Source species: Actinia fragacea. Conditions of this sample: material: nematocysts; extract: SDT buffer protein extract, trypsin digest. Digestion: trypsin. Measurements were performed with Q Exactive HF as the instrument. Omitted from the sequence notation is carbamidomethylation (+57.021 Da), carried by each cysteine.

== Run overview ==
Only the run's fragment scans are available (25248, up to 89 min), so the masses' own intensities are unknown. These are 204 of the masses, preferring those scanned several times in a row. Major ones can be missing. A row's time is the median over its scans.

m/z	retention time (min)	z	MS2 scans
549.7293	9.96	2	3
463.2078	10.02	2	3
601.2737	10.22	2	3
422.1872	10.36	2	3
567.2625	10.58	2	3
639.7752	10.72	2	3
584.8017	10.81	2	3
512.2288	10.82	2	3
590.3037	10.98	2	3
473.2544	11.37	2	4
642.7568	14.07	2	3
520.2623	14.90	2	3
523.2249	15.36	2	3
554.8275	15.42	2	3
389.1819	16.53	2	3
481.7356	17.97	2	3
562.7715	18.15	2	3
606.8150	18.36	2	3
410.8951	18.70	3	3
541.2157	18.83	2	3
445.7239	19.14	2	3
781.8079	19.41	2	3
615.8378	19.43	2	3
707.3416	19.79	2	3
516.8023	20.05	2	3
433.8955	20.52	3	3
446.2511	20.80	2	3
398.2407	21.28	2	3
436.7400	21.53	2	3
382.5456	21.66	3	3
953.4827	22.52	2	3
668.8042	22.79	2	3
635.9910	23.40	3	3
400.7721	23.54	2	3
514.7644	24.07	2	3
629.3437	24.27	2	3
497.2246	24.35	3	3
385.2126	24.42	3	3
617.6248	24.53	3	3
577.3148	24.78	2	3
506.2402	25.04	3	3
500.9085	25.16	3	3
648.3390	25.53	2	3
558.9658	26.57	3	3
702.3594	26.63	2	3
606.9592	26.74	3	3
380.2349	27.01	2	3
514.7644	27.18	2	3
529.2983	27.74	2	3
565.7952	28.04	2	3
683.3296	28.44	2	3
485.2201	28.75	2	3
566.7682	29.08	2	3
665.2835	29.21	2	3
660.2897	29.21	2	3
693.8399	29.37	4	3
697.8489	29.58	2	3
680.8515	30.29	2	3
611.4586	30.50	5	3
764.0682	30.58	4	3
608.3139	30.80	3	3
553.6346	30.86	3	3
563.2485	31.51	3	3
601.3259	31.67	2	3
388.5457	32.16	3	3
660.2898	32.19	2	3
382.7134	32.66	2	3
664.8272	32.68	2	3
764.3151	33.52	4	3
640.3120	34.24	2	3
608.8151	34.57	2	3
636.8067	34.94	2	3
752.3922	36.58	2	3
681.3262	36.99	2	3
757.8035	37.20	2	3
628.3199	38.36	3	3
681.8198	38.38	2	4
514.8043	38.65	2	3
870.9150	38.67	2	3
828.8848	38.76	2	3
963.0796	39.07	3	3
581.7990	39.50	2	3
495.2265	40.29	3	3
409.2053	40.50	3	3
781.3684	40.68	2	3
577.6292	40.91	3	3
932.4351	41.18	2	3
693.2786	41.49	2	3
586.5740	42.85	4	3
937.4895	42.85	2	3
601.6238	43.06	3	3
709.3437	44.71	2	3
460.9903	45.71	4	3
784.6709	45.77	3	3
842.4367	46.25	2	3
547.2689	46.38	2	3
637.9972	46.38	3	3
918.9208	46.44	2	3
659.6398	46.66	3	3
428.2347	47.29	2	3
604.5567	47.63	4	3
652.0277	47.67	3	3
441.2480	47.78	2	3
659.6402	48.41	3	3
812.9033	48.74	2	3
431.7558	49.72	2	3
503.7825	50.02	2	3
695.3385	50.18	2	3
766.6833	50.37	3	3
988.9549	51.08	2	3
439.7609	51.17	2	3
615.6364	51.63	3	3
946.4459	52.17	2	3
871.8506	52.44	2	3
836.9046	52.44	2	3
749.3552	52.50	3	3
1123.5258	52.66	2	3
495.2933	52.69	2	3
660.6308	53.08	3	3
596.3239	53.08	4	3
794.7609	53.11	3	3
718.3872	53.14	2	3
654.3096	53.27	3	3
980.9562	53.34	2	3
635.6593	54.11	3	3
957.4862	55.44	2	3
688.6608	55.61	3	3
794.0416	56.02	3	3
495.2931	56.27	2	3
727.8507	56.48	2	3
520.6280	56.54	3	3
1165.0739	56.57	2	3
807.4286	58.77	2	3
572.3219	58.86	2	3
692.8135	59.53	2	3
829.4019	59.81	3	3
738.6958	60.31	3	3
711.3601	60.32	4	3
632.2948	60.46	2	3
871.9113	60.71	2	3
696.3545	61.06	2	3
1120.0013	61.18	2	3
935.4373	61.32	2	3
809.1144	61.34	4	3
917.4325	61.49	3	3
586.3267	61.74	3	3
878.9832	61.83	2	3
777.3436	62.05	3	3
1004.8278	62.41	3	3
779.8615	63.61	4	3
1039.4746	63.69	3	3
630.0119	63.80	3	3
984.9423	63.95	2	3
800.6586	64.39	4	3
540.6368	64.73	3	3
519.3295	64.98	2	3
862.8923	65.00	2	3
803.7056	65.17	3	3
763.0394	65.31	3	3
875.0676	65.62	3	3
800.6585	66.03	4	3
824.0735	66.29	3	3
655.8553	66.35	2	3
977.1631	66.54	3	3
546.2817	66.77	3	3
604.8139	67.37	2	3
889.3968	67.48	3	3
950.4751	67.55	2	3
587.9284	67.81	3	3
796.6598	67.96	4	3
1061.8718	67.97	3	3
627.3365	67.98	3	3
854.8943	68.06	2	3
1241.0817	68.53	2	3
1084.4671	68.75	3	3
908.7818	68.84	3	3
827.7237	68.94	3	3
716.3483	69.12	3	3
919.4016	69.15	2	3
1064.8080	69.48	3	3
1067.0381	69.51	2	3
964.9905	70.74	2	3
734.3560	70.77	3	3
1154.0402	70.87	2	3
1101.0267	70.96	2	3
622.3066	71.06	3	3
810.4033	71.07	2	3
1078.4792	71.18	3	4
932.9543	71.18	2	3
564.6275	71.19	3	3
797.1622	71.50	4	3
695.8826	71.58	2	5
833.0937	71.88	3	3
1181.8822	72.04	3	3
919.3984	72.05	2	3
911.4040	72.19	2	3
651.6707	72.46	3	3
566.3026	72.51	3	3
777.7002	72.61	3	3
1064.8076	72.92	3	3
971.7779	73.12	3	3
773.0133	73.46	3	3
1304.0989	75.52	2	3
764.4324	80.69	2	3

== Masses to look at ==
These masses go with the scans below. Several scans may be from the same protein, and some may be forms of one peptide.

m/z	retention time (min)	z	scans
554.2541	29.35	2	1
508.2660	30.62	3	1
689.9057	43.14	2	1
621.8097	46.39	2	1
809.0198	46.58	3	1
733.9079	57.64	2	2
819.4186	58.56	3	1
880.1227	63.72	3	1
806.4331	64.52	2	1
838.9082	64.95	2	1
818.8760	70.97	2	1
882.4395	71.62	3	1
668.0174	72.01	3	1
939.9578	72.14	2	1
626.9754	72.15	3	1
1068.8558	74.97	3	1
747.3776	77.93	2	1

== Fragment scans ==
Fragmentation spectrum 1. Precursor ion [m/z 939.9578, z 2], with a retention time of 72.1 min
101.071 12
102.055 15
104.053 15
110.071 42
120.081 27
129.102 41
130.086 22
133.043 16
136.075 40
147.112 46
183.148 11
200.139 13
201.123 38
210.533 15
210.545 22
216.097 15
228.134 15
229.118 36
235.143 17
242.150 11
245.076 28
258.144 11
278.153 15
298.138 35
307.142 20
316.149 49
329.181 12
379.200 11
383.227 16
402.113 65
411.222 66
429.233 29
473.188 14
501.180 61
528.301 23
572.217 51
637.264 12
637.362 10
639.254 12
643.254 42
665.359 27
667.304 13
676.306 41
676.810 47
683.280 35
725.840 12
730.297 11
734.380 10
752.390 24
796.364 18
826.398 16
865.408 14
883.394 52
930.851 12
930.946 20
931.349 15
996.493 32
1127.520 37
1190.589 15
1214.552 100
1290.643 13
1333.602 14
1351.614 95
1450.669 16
Assignment: DLSLVHSMISLGSCTMK - 99%
Interpreted peaks:
immonium M	104.053
immonium H	110.071
y(1)-H2O	129.102
y(1)-NH3	130.086
immonium C(cam)	133.043
y(1)	147.112
a(2)	201.123
b(2)	229.118
internal-SLG	258.144
y(2)	278.153
b(3)-H2O	298.138
b(3)	316.149
y(3)	379.200
b(4)-H2O	411.222
b(4)	429.233
b(5)	528.301
a(6)	637.362
b(6)	665.359
y(12)-H2O++	667.304
y(12)++	676.306
y(12)++ isotope	676.810
y(6)	683.280
y(13)++	725.840
b(7)-H2O	734.380
b(7)	752.390
y(7)	796.364
y(8)	883.394
precursor-H2O++	930.946
y(9)	996.493
y(10)	1127.520
y(11)	1214.552
y(12)-H2O	1333.602
y(12)	1351.614
y(13)	1450.669

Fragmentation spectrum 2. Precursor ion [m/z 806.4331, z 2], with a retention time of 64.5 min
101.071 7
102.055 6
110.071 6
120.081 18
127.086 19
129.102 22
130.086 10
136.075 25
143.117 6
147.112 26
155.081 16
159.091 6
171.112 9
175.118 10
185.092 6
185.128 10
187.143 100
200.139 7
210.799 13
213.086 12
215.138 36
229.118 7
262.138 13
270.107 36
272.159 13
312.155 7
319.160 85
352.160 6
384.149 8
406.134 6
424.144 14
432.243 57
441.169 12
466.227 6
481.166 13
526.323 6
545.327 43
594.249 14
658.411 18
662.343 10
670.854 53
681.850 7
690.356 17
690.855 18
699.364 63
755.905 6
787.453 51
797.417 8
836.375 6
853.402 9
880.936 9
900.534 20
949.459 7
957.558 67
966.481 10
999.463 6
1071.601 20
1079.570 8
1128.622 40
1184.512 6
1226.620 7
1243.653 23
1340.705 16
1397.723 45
Assignment: TLGPDGNGIEIIIGDK - 99%
Interpreted peaks:
immonium E	102.055
internal-GP-CO	127.086
y(1)-H2O	129.102
y(1)-NH3	130.086
internal-LG-CO	143.117
y(1)	147.112
internal-GP	155.081
internal-LG	171.112
internal-PD-CO	185.092
a(2)	187.143
internal-PD	213.086
b(2)	215.138
y(2)	262.138
internal-GPD	270.107
b(3)	272.159
y(3)	319.160
internal-PDGN	384.149
y(4)	432.243
internal-PDGNG	441.169
b(5)-H2O	466.227
y(5)	545.327
y(6)	658.411
y(13)-NH3++	662.343
y(13)++	670.854
y(14)-H2O++	690.356
y(14)-NH3++	690.855
y(14)++	699.364
y(15)++	755.905
y(7)	787.453
y(8)	900.534
y(9)	957.558
y(10)	1071.601
y(11)	1128.622
y(12)-NH3	1226.620
y(12)	1243.653
y(13)	1340.705
y(14)	1397.723

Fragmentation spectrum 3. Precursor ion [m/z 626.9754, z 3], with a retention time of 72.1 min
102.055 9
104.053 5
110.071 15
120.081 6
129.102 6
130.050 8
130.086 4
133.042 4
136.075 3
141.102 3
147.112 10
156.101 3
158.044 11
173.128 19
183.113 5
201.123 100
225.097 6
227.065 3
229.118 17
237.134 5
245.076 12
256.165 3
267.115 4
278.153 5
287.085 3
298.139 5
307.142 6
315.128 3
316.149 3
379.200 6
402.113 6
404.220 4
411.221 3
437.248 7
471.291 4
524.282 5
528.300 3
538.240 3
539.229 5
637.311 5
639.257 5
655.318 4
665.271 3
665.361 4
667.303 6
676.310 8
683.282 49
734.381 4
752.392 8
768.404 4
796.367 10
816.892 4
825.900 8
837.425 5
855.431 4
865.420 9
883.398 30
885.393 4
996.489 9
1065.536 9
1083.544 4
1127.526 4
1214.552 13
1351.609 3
The same neutral mass as scan 1, at another charge and at about the same time. Shared peaks include scan 1's y(6), y(7), y(8), y(9), y(10), y(11), y(12) and y(12)++.
Assignment: DLSLVHSMISLGSCTMK - 99%
Interpreted peaks:
immonium M	104.053
immonium H	110.071
y(1)-H2O	129.102
y(1)-NH3	130.086
immonium C(cam)	133.042
y(1)	147.112
a(2)	201.123
internal-HS	225.097
b(2)	229.118
internal-VH	237.134
y(2)	278.153
b(3)-H2O	298.139
b(3)	316.149
y(3)	379.200
b(4)-H2O	411.221
internal-SLVH	437.248
b(5)	528.300
y(4)	539.229
y(6)-H2O	665.271
b(6)	665.361
y(12)-H2O++	667.303
y(12)++	676.310
y(6)	683.282
b(7)-H2O	734.381
b(7)	752.392
y(7)	796.367
y(15)-H2O++	816.892
y(15)++	825.900
b(8)-H2O	865.420
y(8)	883.398
y(9)	996.489
b(10)-H2O	1065.536
b(10)	1083.544
y(10)	1127.526
y(11)	1214.552
y(12)	1351.609

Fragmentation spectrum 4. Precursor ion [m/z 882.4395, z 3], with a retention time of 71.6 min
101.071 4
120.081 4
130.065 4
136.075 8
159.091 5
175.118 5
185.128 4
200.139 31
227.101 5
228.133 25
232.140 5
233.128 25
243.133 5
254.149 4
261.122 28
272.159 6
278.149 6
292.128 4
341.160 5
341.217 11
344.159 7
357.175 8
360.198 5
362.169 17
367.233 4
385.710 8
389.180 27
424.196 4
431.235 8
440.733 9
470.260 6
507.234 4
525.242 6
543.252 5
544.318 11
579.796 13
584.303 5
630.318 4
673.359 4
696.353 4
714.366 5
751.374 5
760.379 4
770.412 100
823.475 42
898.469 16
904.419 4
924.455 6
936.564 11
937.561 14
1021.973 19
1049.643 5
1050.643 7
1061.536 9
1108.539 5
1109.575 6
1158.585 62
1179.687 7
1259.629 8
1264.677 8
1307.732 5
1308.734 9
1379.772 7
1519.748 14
Assignment: NILENPGWTTPYTPYQPELAQGR - 99%
Interpreted peaks:
immonium Q	101.071
immonium Y	136.075
immonium W	159.091
y(1)	175.118
internal-LA	185.128
a(2)	200.139
internal-PE	227.101
b(2)	228.133
y(2)	232.140
internal-PY-CO	233.128
internal-LE	243.133
internal-PY	261.122
internal-YQ	292.128
internal-PGW	341.160
b(3)	341.217
internal-TPY-H2O	344.159
internal-LEN	357.175
y(3)	360.198
internal-TPY	362.169
y(7)++	385.710
internal-WTT	389.180
y(4)	431.235
y(8)-H2O++	440.733
b(4)	470.260
internal-PGWTT	543.252
y(5)	544.318
y(10)++	579.796
b(5)	584.303
y(11)++	630.318
y(6)	673.359
y(13)-H2O++	751.374
y(13)++	760.379
y(7)	770.412
y(8)	898.469
b(8)	924.455
y(9)	1061.536
b(10)-H2O	1108.539
y(10)	1158.585
y(11)	1259.629
y(13)	1519.748

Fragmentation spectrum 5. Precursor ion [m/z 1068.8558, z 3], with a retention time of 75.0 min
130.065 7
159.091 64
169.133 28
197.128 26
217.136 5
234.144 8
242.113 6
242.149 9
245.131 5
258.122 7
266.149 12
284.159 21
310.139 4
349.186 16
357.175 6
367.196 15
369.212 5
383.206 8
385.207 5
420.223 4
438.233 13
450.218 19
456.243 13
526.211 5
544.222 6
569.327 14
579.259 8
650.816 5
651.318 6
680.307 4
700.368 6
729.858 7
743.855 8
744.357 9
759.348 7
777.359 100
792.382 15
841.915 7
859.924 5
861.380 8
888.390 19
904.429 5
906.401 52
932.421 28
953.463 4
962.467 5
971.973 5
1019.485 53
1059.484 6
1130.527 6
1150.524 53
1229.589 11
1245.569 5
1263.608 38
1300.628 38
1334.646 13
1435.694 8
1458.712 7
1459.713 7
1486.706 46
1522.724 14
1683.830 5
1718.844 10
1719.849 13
Assignment: LQDYGFHAPTVAWPVSTALMIEPTESESK - 99%
Interpreted peaks:
immonium W	159.091
internal-PV-CO	169.133
internal-PV	197.128
internal-LM-CO	217.136
y(2)	234.144
b(2)	242.149
internal-LM	245.131
internal-AW	258.122
internal-PVS-H2O	266.149
internal-PVS	284.159
b(3)	357.175
internal-APTV	369.212
internal-WPV	383.206
internal-PVST	385.207
y(4)	450.218
internal-PVSTA	456.243
internal-PTESE	544.222
internal-PVSTAL	569.327
y(5)	579.259
b(12)++	650.816
b(12)++ isotope	651.318
y(6)	680.307
b(13)++	743.855
b(13)++ isotope	744.357
y(7)-H2O	759.348
y(7)	777.359
b(14)++	792.382
b(15)++	841.915
y(16)++	859.924
b(7)	861.380
y(8)-H2O	888.390
a(8)	904.429
y(8)	906.401
b(8)	932.421
b(18)-H2O++	962.467
y(9)	1019.485
b(10)	1130.527
y(10)	1150.524
b(11)	1229.589
y(11)	1263.608
b(12)	1300.628
y(12)	1334.646
y(13)	1435.694
a(13)	1458.712
a(13) isotope	1459.713
b(13)	1486.706
y(14)	1522.724
y(16)	1718.844
y(16) isotope	1719.849

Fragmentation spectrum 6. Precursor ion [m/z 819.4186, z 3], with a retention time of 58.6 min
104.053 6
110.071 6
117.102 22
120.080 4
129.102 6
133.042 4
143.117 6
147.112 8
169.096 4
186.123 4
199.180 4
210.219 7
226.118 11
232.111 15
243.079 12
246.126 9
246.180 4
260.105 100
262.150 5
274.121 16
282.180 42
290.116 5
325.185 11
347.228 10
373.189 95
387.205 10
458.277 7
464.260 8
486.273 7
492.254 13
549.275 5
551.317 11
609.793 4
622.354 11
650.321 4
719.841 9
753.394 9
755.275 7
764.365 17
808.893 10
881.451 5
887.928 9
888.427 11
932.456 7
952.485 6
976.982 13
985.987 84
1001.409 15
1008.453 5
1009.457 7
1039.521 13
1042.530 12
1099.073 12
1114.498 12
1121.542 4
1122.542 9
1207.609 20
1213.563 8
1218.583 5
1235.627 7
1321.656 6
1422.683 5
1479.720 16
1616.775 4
Assignment: VCLIPVSAHGTNPASAQMAGFTVK - 99%
Interpreted peaks:
immonium M	104.053
immonium H	110.071
immonium F	120.080
y(1)-H2O	129.102
immonium C(cam)	133.042
y(1)	147.112
internal-PA	169.096
a(2)	232.111
internal-CL-CO	246.126
y(2)	246.180
b(2)	260.105
internal-CL	274.121
y(3)	347.228
b(3)	373.189
internal-CLI	387.205
a(4)	458.277
b(4)	486.273
internal-PVSAH	492.254
internal-PVSAHG	549.275
y(5)	551.317
y(6)	622.354
y(7)	753.394
y(16)++	808.893
y(8)	881.451
y(18)++	887.928
y(18)++ isotope	888.427
y(9)	952.485
y(20)-H2O++	976.982
y(20)++	985.987
y(10)	1039.521
y(21)++	1042.530
y(22)++	1099.073
y(12)	1207.609
y(13)	1321.656
y(15)	1479.720
y(16)	1616.775

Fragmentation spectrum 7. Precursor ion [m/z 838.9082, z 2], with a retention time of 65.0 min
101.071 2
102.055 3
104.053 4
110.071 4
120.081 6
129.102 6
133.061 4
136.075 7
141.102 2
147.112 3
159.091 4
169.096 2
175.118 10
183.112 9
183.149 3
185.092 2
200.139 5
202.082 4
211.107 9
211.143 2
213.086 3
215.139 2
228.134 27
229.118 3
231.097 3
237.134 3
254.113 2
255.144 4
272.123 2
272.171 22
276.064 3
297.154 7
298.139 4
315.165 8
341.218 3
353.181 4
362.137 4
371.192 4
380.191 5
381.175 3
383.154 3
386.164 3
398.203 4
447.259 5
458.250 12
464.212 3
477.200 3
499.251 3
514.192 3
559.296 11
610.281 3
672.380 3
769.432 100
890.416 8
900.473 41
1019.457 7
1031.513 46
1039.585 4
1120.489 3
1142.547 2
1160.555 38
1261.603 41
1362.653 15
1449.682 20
Assignment: LNSTTEMMPITWPR - 99%
Interpreted peaks:
immonium E	102.055
immonium M	104.053
immonium W	159.091
y(1)	175.118
internal-PI-CO	183.149
a(2)	200.139
internal-NS	202.082
b(2)-NH3	211.107
internal-PI	211.143
internal-TE-H2O	213.086
internal-IT	215.139
b(2)	228.134
internal-TE	231.097
y(2)-NH3	255.144
y(2)	272.171
b(3)-H2O	297.154
b(3)-NH3	298.139
b(3)	315.165
internal-TEM	362.137
b(4)-H2O	398.203
y(3)	458.250
b(5)-H2O	499.251
y(4)	559.296
y(5)	672.380
y(6)	769.432
y(7)	900.473
y(8)	1031.513
y(9)-H2O	1142.547
y(9)	1160.555
y(10)	1261.603
y(11)	1362.653
y(12)	1449.682

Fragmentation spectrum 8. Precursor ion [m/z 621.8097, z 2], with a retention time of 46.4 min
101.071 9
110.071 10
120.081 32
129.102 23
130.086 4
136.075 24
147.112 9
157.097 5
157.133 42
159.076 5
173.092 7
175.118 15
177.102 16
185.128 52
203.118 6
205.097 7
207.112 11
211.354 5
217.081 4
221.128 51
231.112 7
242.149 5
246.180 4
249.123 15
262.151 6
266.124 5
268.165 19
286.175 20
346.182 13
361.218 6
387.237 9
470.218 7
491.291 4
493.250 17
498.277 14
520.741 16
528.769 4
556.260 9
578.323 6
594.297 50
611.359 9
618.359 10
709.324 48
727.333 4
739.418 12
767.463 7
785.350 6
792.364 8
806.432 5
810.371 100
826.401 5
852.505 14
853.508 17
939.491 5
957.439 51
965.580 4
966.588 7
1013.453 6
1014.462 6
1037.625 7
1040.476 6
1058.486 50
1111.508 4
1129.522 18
Assignment: LATFTDTFGNR - 99%
Interpreted peaks:
immonium F	120.081
a(2)	157.133
internal-AT	173.092
y(1)	175.118
internal-FG-CO	177.102
b(2)	185.128
internal-FG	205.097
internal-TD	217.081
internal-TF-CO	221.128
internal-TF-H2O	231.112
internal-TF	249.123
b(3)-H2O	268.165
b(3)	286.175
y(3)	346.182
y(8)-H2O++	470.218
y(4)	493.250
y(9)-H2O++	520.741
y(10)-H2O++	556.260
y(5)	594.297
y(6)	709.324
y(7)-H2O	792.364
y(7)	810.371
y(8)	957.439
y(9)-H2O	1040.476
y(9)	1058.486
y(10)-H2O	1111.508
y(10)	1129.522

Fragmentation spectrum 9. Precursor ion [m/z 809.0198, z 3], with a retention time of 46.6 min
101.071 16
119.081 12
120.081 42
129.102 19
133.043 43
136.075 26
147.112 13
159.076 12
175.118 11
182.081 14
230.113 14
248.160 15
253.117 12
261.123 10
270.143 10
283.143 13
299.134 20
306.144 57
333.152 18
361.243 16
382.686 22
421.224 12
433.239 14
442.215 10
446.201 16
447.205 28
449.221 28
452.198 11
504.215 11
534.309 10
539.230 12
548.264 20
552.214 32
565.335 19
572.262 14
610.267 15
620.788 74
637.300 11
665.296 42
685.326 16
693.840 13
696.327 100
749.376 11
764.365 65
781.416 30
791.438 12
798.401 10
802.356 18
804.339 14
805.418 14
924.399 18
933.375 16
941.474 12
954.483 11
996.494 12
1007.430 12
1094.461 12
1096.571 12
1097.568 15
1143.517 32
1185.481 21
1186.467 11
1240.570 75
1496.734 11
Assignment: HGDQNLVCTCPPLESYDYEK - 90%
Interpreted peaks:
immonium Q	101.071
y(1)-H2O	129.102
immonium C(cam)	133.043
immonium Y	136.075
y(1)	147.112
b(6)++	333.152
b(7)++	382.686
b(9)-H2O++	504.215
b(5)	552.214
y(9)++	572.262
y(10)++	620.788
a(6)	637.300
b(6)	665.296
b(7)	764.365
b(14)-H2O++	802.356
y(6)	804.339
b(8)	924.399
y(7)	933.375
b(9)-H2O	1007.430
y(9)	1143.517
b(10)	1185.481
y(10)	1240.570

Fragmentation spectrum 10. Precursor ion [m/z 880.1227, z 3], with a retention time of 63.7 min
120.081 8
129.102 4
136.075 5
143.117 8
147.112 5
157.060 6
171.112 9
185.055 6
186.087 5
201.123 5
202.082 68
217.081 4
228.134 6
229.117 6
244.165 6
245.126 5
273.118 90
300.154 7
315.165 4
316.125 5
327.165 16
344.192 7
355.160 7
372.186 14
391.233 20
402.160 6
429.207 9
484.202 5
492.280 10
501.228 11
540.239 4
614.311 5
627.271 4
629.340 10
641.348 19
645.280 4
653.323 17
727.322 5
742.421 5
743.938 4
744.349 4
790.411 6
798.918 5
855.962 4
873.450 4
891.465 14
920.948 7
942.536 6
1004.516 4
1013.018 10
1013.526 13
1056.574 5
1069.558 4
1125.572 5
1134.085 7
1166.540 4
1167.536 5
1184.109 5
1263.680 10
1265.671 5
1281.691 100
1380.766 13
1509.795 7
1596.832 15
Assignment: unassigned

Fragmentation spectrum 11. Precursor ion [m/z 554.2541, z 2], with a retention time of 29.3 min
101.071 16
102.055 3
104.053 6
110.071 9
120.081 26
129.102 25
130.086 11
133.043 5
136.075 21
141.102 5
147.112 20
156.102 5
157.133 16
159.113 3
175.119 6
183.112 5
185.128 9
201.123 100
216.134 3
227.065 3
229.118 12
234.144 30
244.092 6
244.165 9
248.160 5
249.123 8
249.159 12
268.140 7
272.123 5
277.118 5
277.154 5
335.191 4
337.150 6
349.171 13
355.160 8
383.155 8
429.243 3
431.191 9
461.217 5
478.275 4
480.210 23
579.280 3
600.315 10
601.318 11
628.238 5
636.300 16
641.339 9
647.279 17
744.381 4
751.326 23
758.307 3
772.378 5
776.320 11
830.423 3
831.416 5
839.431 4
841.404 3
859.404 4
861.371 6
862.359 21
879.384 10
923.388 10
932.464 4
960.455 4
Assignment: DIQDGVMDSK - 99%
Interpreted peaks:
immonium Q	101.071
immonium M	104.053
y(1)-H2O	129.102
y(1)-NH3	130.086
y(1)	147.112
a(2)	201.123
y(2)-H2O	216.134
b(2)	229.118
y(2)	234.144
internal-QD	244.092
internal-DGV	272.123
y(3)	349.171
y(8)-H2O++	431.191
y(4)	480.210
y(5)	579.280
y(6)	636.300
y(7)	751.326
y(8)-H2O	861.371
y(8)-NH3	862.359
y(8)	879.384

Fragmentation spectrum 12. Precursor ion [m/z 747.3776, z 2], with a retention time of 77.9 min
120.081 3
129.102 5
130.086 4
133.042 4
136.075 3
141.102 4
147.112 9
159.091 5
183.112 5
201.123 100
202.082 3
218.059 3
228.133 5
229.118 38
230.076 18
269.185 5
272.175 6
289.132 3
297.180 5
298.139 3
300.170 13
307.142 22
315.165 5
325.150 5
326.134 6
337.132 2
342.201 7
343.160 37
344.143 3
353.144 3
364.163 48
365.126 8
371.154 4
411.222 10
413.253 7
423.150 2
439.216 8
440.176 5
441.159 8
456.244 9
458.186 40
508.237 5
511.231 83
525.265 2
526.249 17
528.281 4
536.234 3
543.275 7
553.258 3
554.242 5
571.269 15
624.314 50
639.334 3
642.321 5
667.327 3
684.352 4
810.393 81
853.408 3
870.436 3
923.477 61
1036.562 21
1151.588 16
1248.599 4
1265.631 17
Assignment: DLNDLLWIFGCK - 99%
Interpreted peaks:
immonium F	120.081
y(1)-H2O	129.102
y(1)-NH3	130.086
immonium C(cam)	133.042
y(1)	147.112
immonium W	159.091
a(2)	201.123
internal-ND-CO	202.082
internal-GC	218.059
internal-LN	228.133
b(2)	229.118
internal-ND	230.076
internal-LW-CO	272.175
y(2)-H2O	289.132
internal-LW	300.170
y(2)	307.142
a(3)	315.165
b(3)-H2O	325.150
b(3)-NH3	326.134
internal-DLL	342.201
b(3)	343.160
y(3)	364.163
internal-FGC	365.126
internal-LLW	413.253
b(4)-H2O	440.176
b(4)-NH3	441.159
internal-LNDL	456.244
b(4)	458.186
y(4)	511.231
internal-DLLW	528.281
a(5)	543.275
b(5)-H2O	553.258
b(5)-NH3	554.242
b(5)	571.269
y(5)	624.314
b(6)-NH3	667.327
b(6)	684.352
y(6)	810.393
b(7)-NH3	853.408
b(7)	870.436
y(7)	923.477
y(8)	1036.562
y(9)	1151.588
y(10)-NH3	1248.599
y(10)	1265.631

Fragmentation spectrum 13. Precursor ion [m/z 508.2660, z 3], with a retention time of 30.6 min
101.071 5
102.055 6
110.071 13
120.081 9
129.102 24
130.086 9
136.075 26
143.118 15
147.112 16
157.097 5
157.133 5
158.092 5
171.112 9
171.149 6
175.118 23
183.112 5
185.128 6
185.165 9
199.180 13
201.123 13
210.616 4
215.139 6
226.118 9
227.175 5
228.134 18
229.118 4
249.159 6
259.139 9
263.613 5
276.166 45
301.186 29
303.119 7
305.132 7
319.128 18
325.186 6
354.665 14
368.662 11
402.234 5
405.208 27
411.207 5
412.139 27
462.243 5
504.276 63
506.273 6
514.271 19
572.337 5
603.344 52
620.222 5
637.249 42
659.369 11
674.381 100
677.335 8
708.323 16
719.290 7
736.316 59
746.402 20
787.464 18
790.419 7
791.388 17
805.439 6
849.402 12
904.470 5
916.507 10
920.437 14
Assignment: NCHPQVIAVVETR - 99%
Interpreted peaks:
immonium Q	101.071
immonium E	102.055
immonium H	110.071
internal-AV-CO	143.118
internal-IA-CO	157.133
y(1)-NH3	158.092
internal-AV	171.112
y(1)	175.118
internal-IA	185.128
internal-VE-CO	201.123
internal-PQ	226.118
internal-QV	228.134
internal-VE	229.118
y(2)-NH3	259.139
y(2)	276.166
b(5)++	319.128
internal-PQV	325.186
b(6)++	368.662
y(3)	405.208
b(3)	412.139
internal-HPQV	462.243
y(4)	504.276
y(5)	603.344
b(5)-NH3	620.222
b(5)	637.249
y(6)	674.381
a(6)	708.323
b(6)-NH3	719.290
b(6)	736.316
y(7)	787.464
b(7)	849.402
b(8)	920.437
Probably co-isolated: VGISSGLTPGK [z=2] - y(1) 147.112, b(2) 157.097, y(3) 301.186, y(4) 402.234, y(6) 572.337, y(7) 659.369, y(8) 746.402, y(10) 916.507

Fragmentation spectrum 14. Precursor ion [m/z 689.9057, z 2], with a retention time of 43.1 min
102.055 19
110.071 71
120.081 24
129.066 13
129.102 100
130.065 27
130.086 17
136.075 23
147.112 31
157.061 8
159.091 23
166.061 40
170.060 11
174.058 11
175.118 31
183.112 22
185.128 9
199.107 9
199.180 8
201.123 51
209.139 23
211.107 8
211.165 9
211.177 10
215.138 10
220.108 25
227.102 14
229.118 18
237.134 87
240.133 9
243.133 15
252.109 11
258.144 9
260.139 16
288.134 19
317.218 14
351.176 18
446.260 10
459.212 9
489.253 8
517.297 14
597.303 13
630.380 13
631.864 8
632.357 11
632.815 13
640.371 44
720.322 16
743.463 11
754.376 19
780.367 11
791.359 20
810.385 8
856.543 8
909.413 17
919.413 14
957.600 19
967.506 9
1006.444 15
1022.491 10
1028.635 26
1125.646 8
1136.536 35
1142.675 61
Assignment: VHNATLLLAEGIK - 99%
Interpreted peaks:
immonium E	102.055
immonium H	110.071
y(1)-H2O	129.102
y(1)-NH3	130.086
y(1)	147.112
a(2)	209.139
b(2)	237.134
y(3)	317.218
b(3)	351.176
y(4)	446.260
y(5)	517.297
y(6)	630.380
y(12)++	640.371
y(7)	743.463
y(8)	856.543
y(9)	957.600
y(10)	1028.635
y(11)-NH3	1125.646
y(11)	1142.675

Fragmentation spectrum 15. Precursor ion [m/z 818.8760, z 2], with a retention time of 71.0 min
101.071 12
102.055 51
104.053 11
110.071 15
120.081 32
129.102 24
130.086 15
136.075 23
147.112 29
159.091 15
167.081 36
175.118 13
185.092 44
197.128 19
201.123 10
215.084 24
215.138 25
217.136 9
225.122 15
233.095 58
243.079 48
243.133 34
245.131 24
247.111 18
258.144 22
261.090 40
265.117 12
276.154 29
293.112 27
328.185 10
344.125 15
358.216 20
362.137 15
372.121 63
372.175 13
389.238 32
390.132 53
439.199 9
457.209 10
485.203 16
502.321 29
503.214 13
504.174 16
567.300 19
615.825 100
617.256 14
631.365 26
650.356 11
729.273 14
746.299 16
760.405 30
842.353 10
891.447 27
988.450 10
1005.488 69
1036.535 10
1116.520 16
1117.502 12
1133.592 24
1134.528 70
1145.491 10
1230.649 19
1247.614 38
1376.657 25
Assignment: EMELENMEELIEK - 99%
Interpreted peaks:
a(1)	102.055
immonium M	104.053
y(1)-H2O	129.102
y(1)-NH3	130.086
y(1)	147.112
internal-EL-CO	215.138
internal-EL-H2O	225.122
a(2)	233.095
b(2)-H2O	243.079
internal-EL	243.133
y(2)-H2O	258.144
b(2)	261.090
y(2)	276.154
a(3)	362.137
b(3)-H2O	372.121
internal-ELE	372.175
y(3)	389.238
b(3)	390.132
b(4)-H2O	485.203
y(4)	502.321
b(4)	503.214
internal-ENME	504.174
y(5)	631.365
b(6)-NH3	729.273
b(6)	746.299
y(6)	760.405
y(7)	891.447
y(8)	1005.488
y(9)-H2O	1116.520
y(9)-NH3	1117.502
y(9)	1134.528
y(10)	1247.614
y(11)	1376.657

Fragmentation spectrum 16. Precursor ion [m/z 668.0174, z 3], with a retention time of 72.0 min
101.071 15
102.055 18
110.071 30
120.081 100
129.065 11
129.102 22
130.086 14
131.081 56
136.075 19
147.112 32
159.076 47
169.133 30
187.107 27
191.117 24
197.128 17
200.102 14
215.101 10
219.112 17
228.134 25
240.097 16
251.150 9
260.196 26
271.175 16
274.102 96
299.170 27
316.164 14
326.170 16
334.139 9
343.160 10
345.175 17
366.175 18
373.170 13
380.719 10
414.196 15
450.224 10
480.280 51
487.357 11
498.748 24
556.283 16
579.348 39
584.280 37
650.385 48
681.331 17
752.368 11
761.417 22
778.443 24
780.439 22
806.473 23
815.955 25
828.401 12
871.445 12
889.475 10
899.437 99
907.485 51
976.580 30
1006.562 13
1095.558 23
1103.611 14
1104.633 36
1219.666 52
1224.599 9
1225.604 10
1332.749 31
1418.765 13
Assignment: FADIHPFAPVEQAVGYLK - 99%
Interpreted peaks:
immonium Q	101.071
immonium E	102.055
immonium H	110.071
immonium F	120.081
y(1)-H2O	129.102
y(1)-NH3	130.086
immonium Y	136.075
y(1)	147.112
internal-PV-CO	169.133
a(2)	191.117
internal-PV	197.128
internal-QA	200.102
b(2)	219.112
internal-AVG	228.134
internal-IH	251.150
y(2)	260.196
internal-QAV	299.170
internal-PFA	316.164
internal-PVE	326.170
b(3)	334.139
internal-DIH	366.175
b(8)++	450.224
y(4)	480.280
b(9)++	498.748
a(5)	556.283
y(5)	579.348
b(5)	584.280
y(6)	650.385
b(6)	681.331
y(7)-NH3	761.417
y(7)	778.443
b(7)	828.401
a(8)	871.445
y(8)-H2O	889.475
b(8)	899.437
y(8)	907.485
y(9)	1006.562
b(10)	1095.558
y(10)	1103.611
b(11)	1224.599
b(11) isotope	1225.604
y(13)	1418.765

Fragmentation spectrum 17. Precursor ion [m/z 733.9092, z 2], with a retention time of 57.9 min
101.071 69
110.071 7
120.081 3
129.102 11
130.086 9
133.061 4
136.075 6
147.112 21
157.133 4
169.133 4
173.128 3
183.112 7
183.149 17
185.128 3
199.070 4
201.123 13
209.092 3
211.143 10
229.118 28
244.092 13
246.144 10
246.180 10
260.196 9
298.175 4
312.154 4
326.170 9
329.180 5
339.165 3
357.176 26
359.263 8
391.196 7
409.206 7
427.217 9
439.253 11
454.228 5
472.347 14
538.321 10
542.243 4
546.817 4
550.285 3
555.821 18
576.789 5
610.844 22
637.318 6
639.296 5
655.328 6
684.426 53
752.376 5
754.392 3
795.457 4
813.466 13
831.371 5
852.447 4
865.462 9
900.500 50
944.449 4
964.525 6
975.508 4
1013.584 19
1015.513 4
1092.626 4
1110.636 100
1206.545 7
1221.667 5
Assignment: LDQPLSEPDLLVK - 99%
Interpreted peaks:
immonium Q	101.071
y(1)-H2O	129.102
y(1)-NH3	130.086
y(1)	147.112
internal-PL-CO	183.149
a(2)	201.123
internal-PL	211.143
b(2)	229.118
internal-DQ	244.092
y(2)	246.180
internal-PLS	298.175
internal-PDL	326.170
a(3)	329.180
b(3)-H2O	339.165
b(3)	357.176
y(3)	359.263
internal-PLSE	427.217
internal-PDLL	439.253
b(4)	454.228
y(4)	472.347
internal-PDLLV	538.321
y(10)-H2O++	546.817
b(5)-NH3	550.285
y(10)++	555.821
y(11)-H2O++	610.844
b(6)-NH3	637.318
internal-PLSEPD	639.296
y(6)	684.426
y(7)-H2O	795.457
y(7)	813.466
y(8)	900.500
y(9)	1013.584
y(10)-H2O	1092.626
y(10)	1110.636
y(11)-NH3	1221.667

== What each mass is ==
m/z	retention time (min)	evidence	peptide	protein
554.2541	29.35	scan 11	DIQDGVMDSK	Glycine cleavage system P protein (A0A6P8I0T1)
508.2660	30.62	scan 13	NCHPQVIAVVETR	Glycine cleavage system P protein (A0A6P8I0T1)
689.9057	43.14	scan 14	VHNATLLLAEGIK	Glycine cleavage system P protein (A0A6P8I0T1)
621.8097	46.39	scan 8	LATFTDTFGNR	Carboxypeptidase Q (A0A6P8H8F7)
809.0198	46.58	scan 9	HGDQNLVCTCPPLESYDYEK	Glycine cleavage system P protein (A0A6P8I0T1)
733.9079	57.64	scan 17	LDQPLSEPDLLVK	Glycine cleavage system P protein (A0A6P8I0T1)
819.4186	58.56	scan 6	VCLIPVSAHGTNPASAQMAGFTVK	Glycine cleavage system P protein (A0A6P8I0T1)
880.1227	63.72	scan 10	unknown	-
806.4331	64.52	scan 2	TLGPDGNGIEIIIGDK	Glycine cleavage system P protein (A0A6P8I0T1)
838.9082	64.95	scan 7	LNSTTEMMPITWPR	Glycine cleavage system P protein (A0A6P8I0T1)
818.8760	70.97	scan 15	EMELENMEELIEK	Glycine cleavage system P protein (A0A6P8I0T1)
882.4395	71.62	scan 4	NILENPGWTTPYTPYQPELAQGR	Glycine cleavage system P protein (A0A6P8I0T1)
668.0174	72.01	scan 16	FADIHPFAPVEQAVGYLK	Glycine cleavage system P protein (A0A6P8I0T1)
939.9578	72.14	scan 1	DLSLVHSMISLGSCTMK	Glycine cleavage system P protein (A0A6P8I0T1)
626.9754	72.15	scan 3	DLSLVHSMISLGSCTMK	Glycine cleavage system P protein (A0A6P8I0T1)
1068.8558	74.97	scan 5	LQDYGFHAPTVAWPVSTALMIEPTESESK	Glycine cleavage system P protein (A0A6P8I0T1)
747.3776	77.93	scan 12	DLNDLLWIFGCK	Glycine cleavage system P protein (A0A6P8I0T1)

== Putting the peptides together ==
- Scans 1, 2, 3, 4, 5, 6, 7, 9, 11, 12, 13, 14, 15, 16 and 17: 14 peptides of Glycine cleavage system P protein (LOC116297113, A0A6P8I0T1, Actinia tenebrosa). These scans cover residues 77-89, 103-115, 146-168, 220-232, 235-250, 414-426, 485-496, 551-599, 649-672, 892-920, 939-948 and 1000-1019 of its 1024 residues.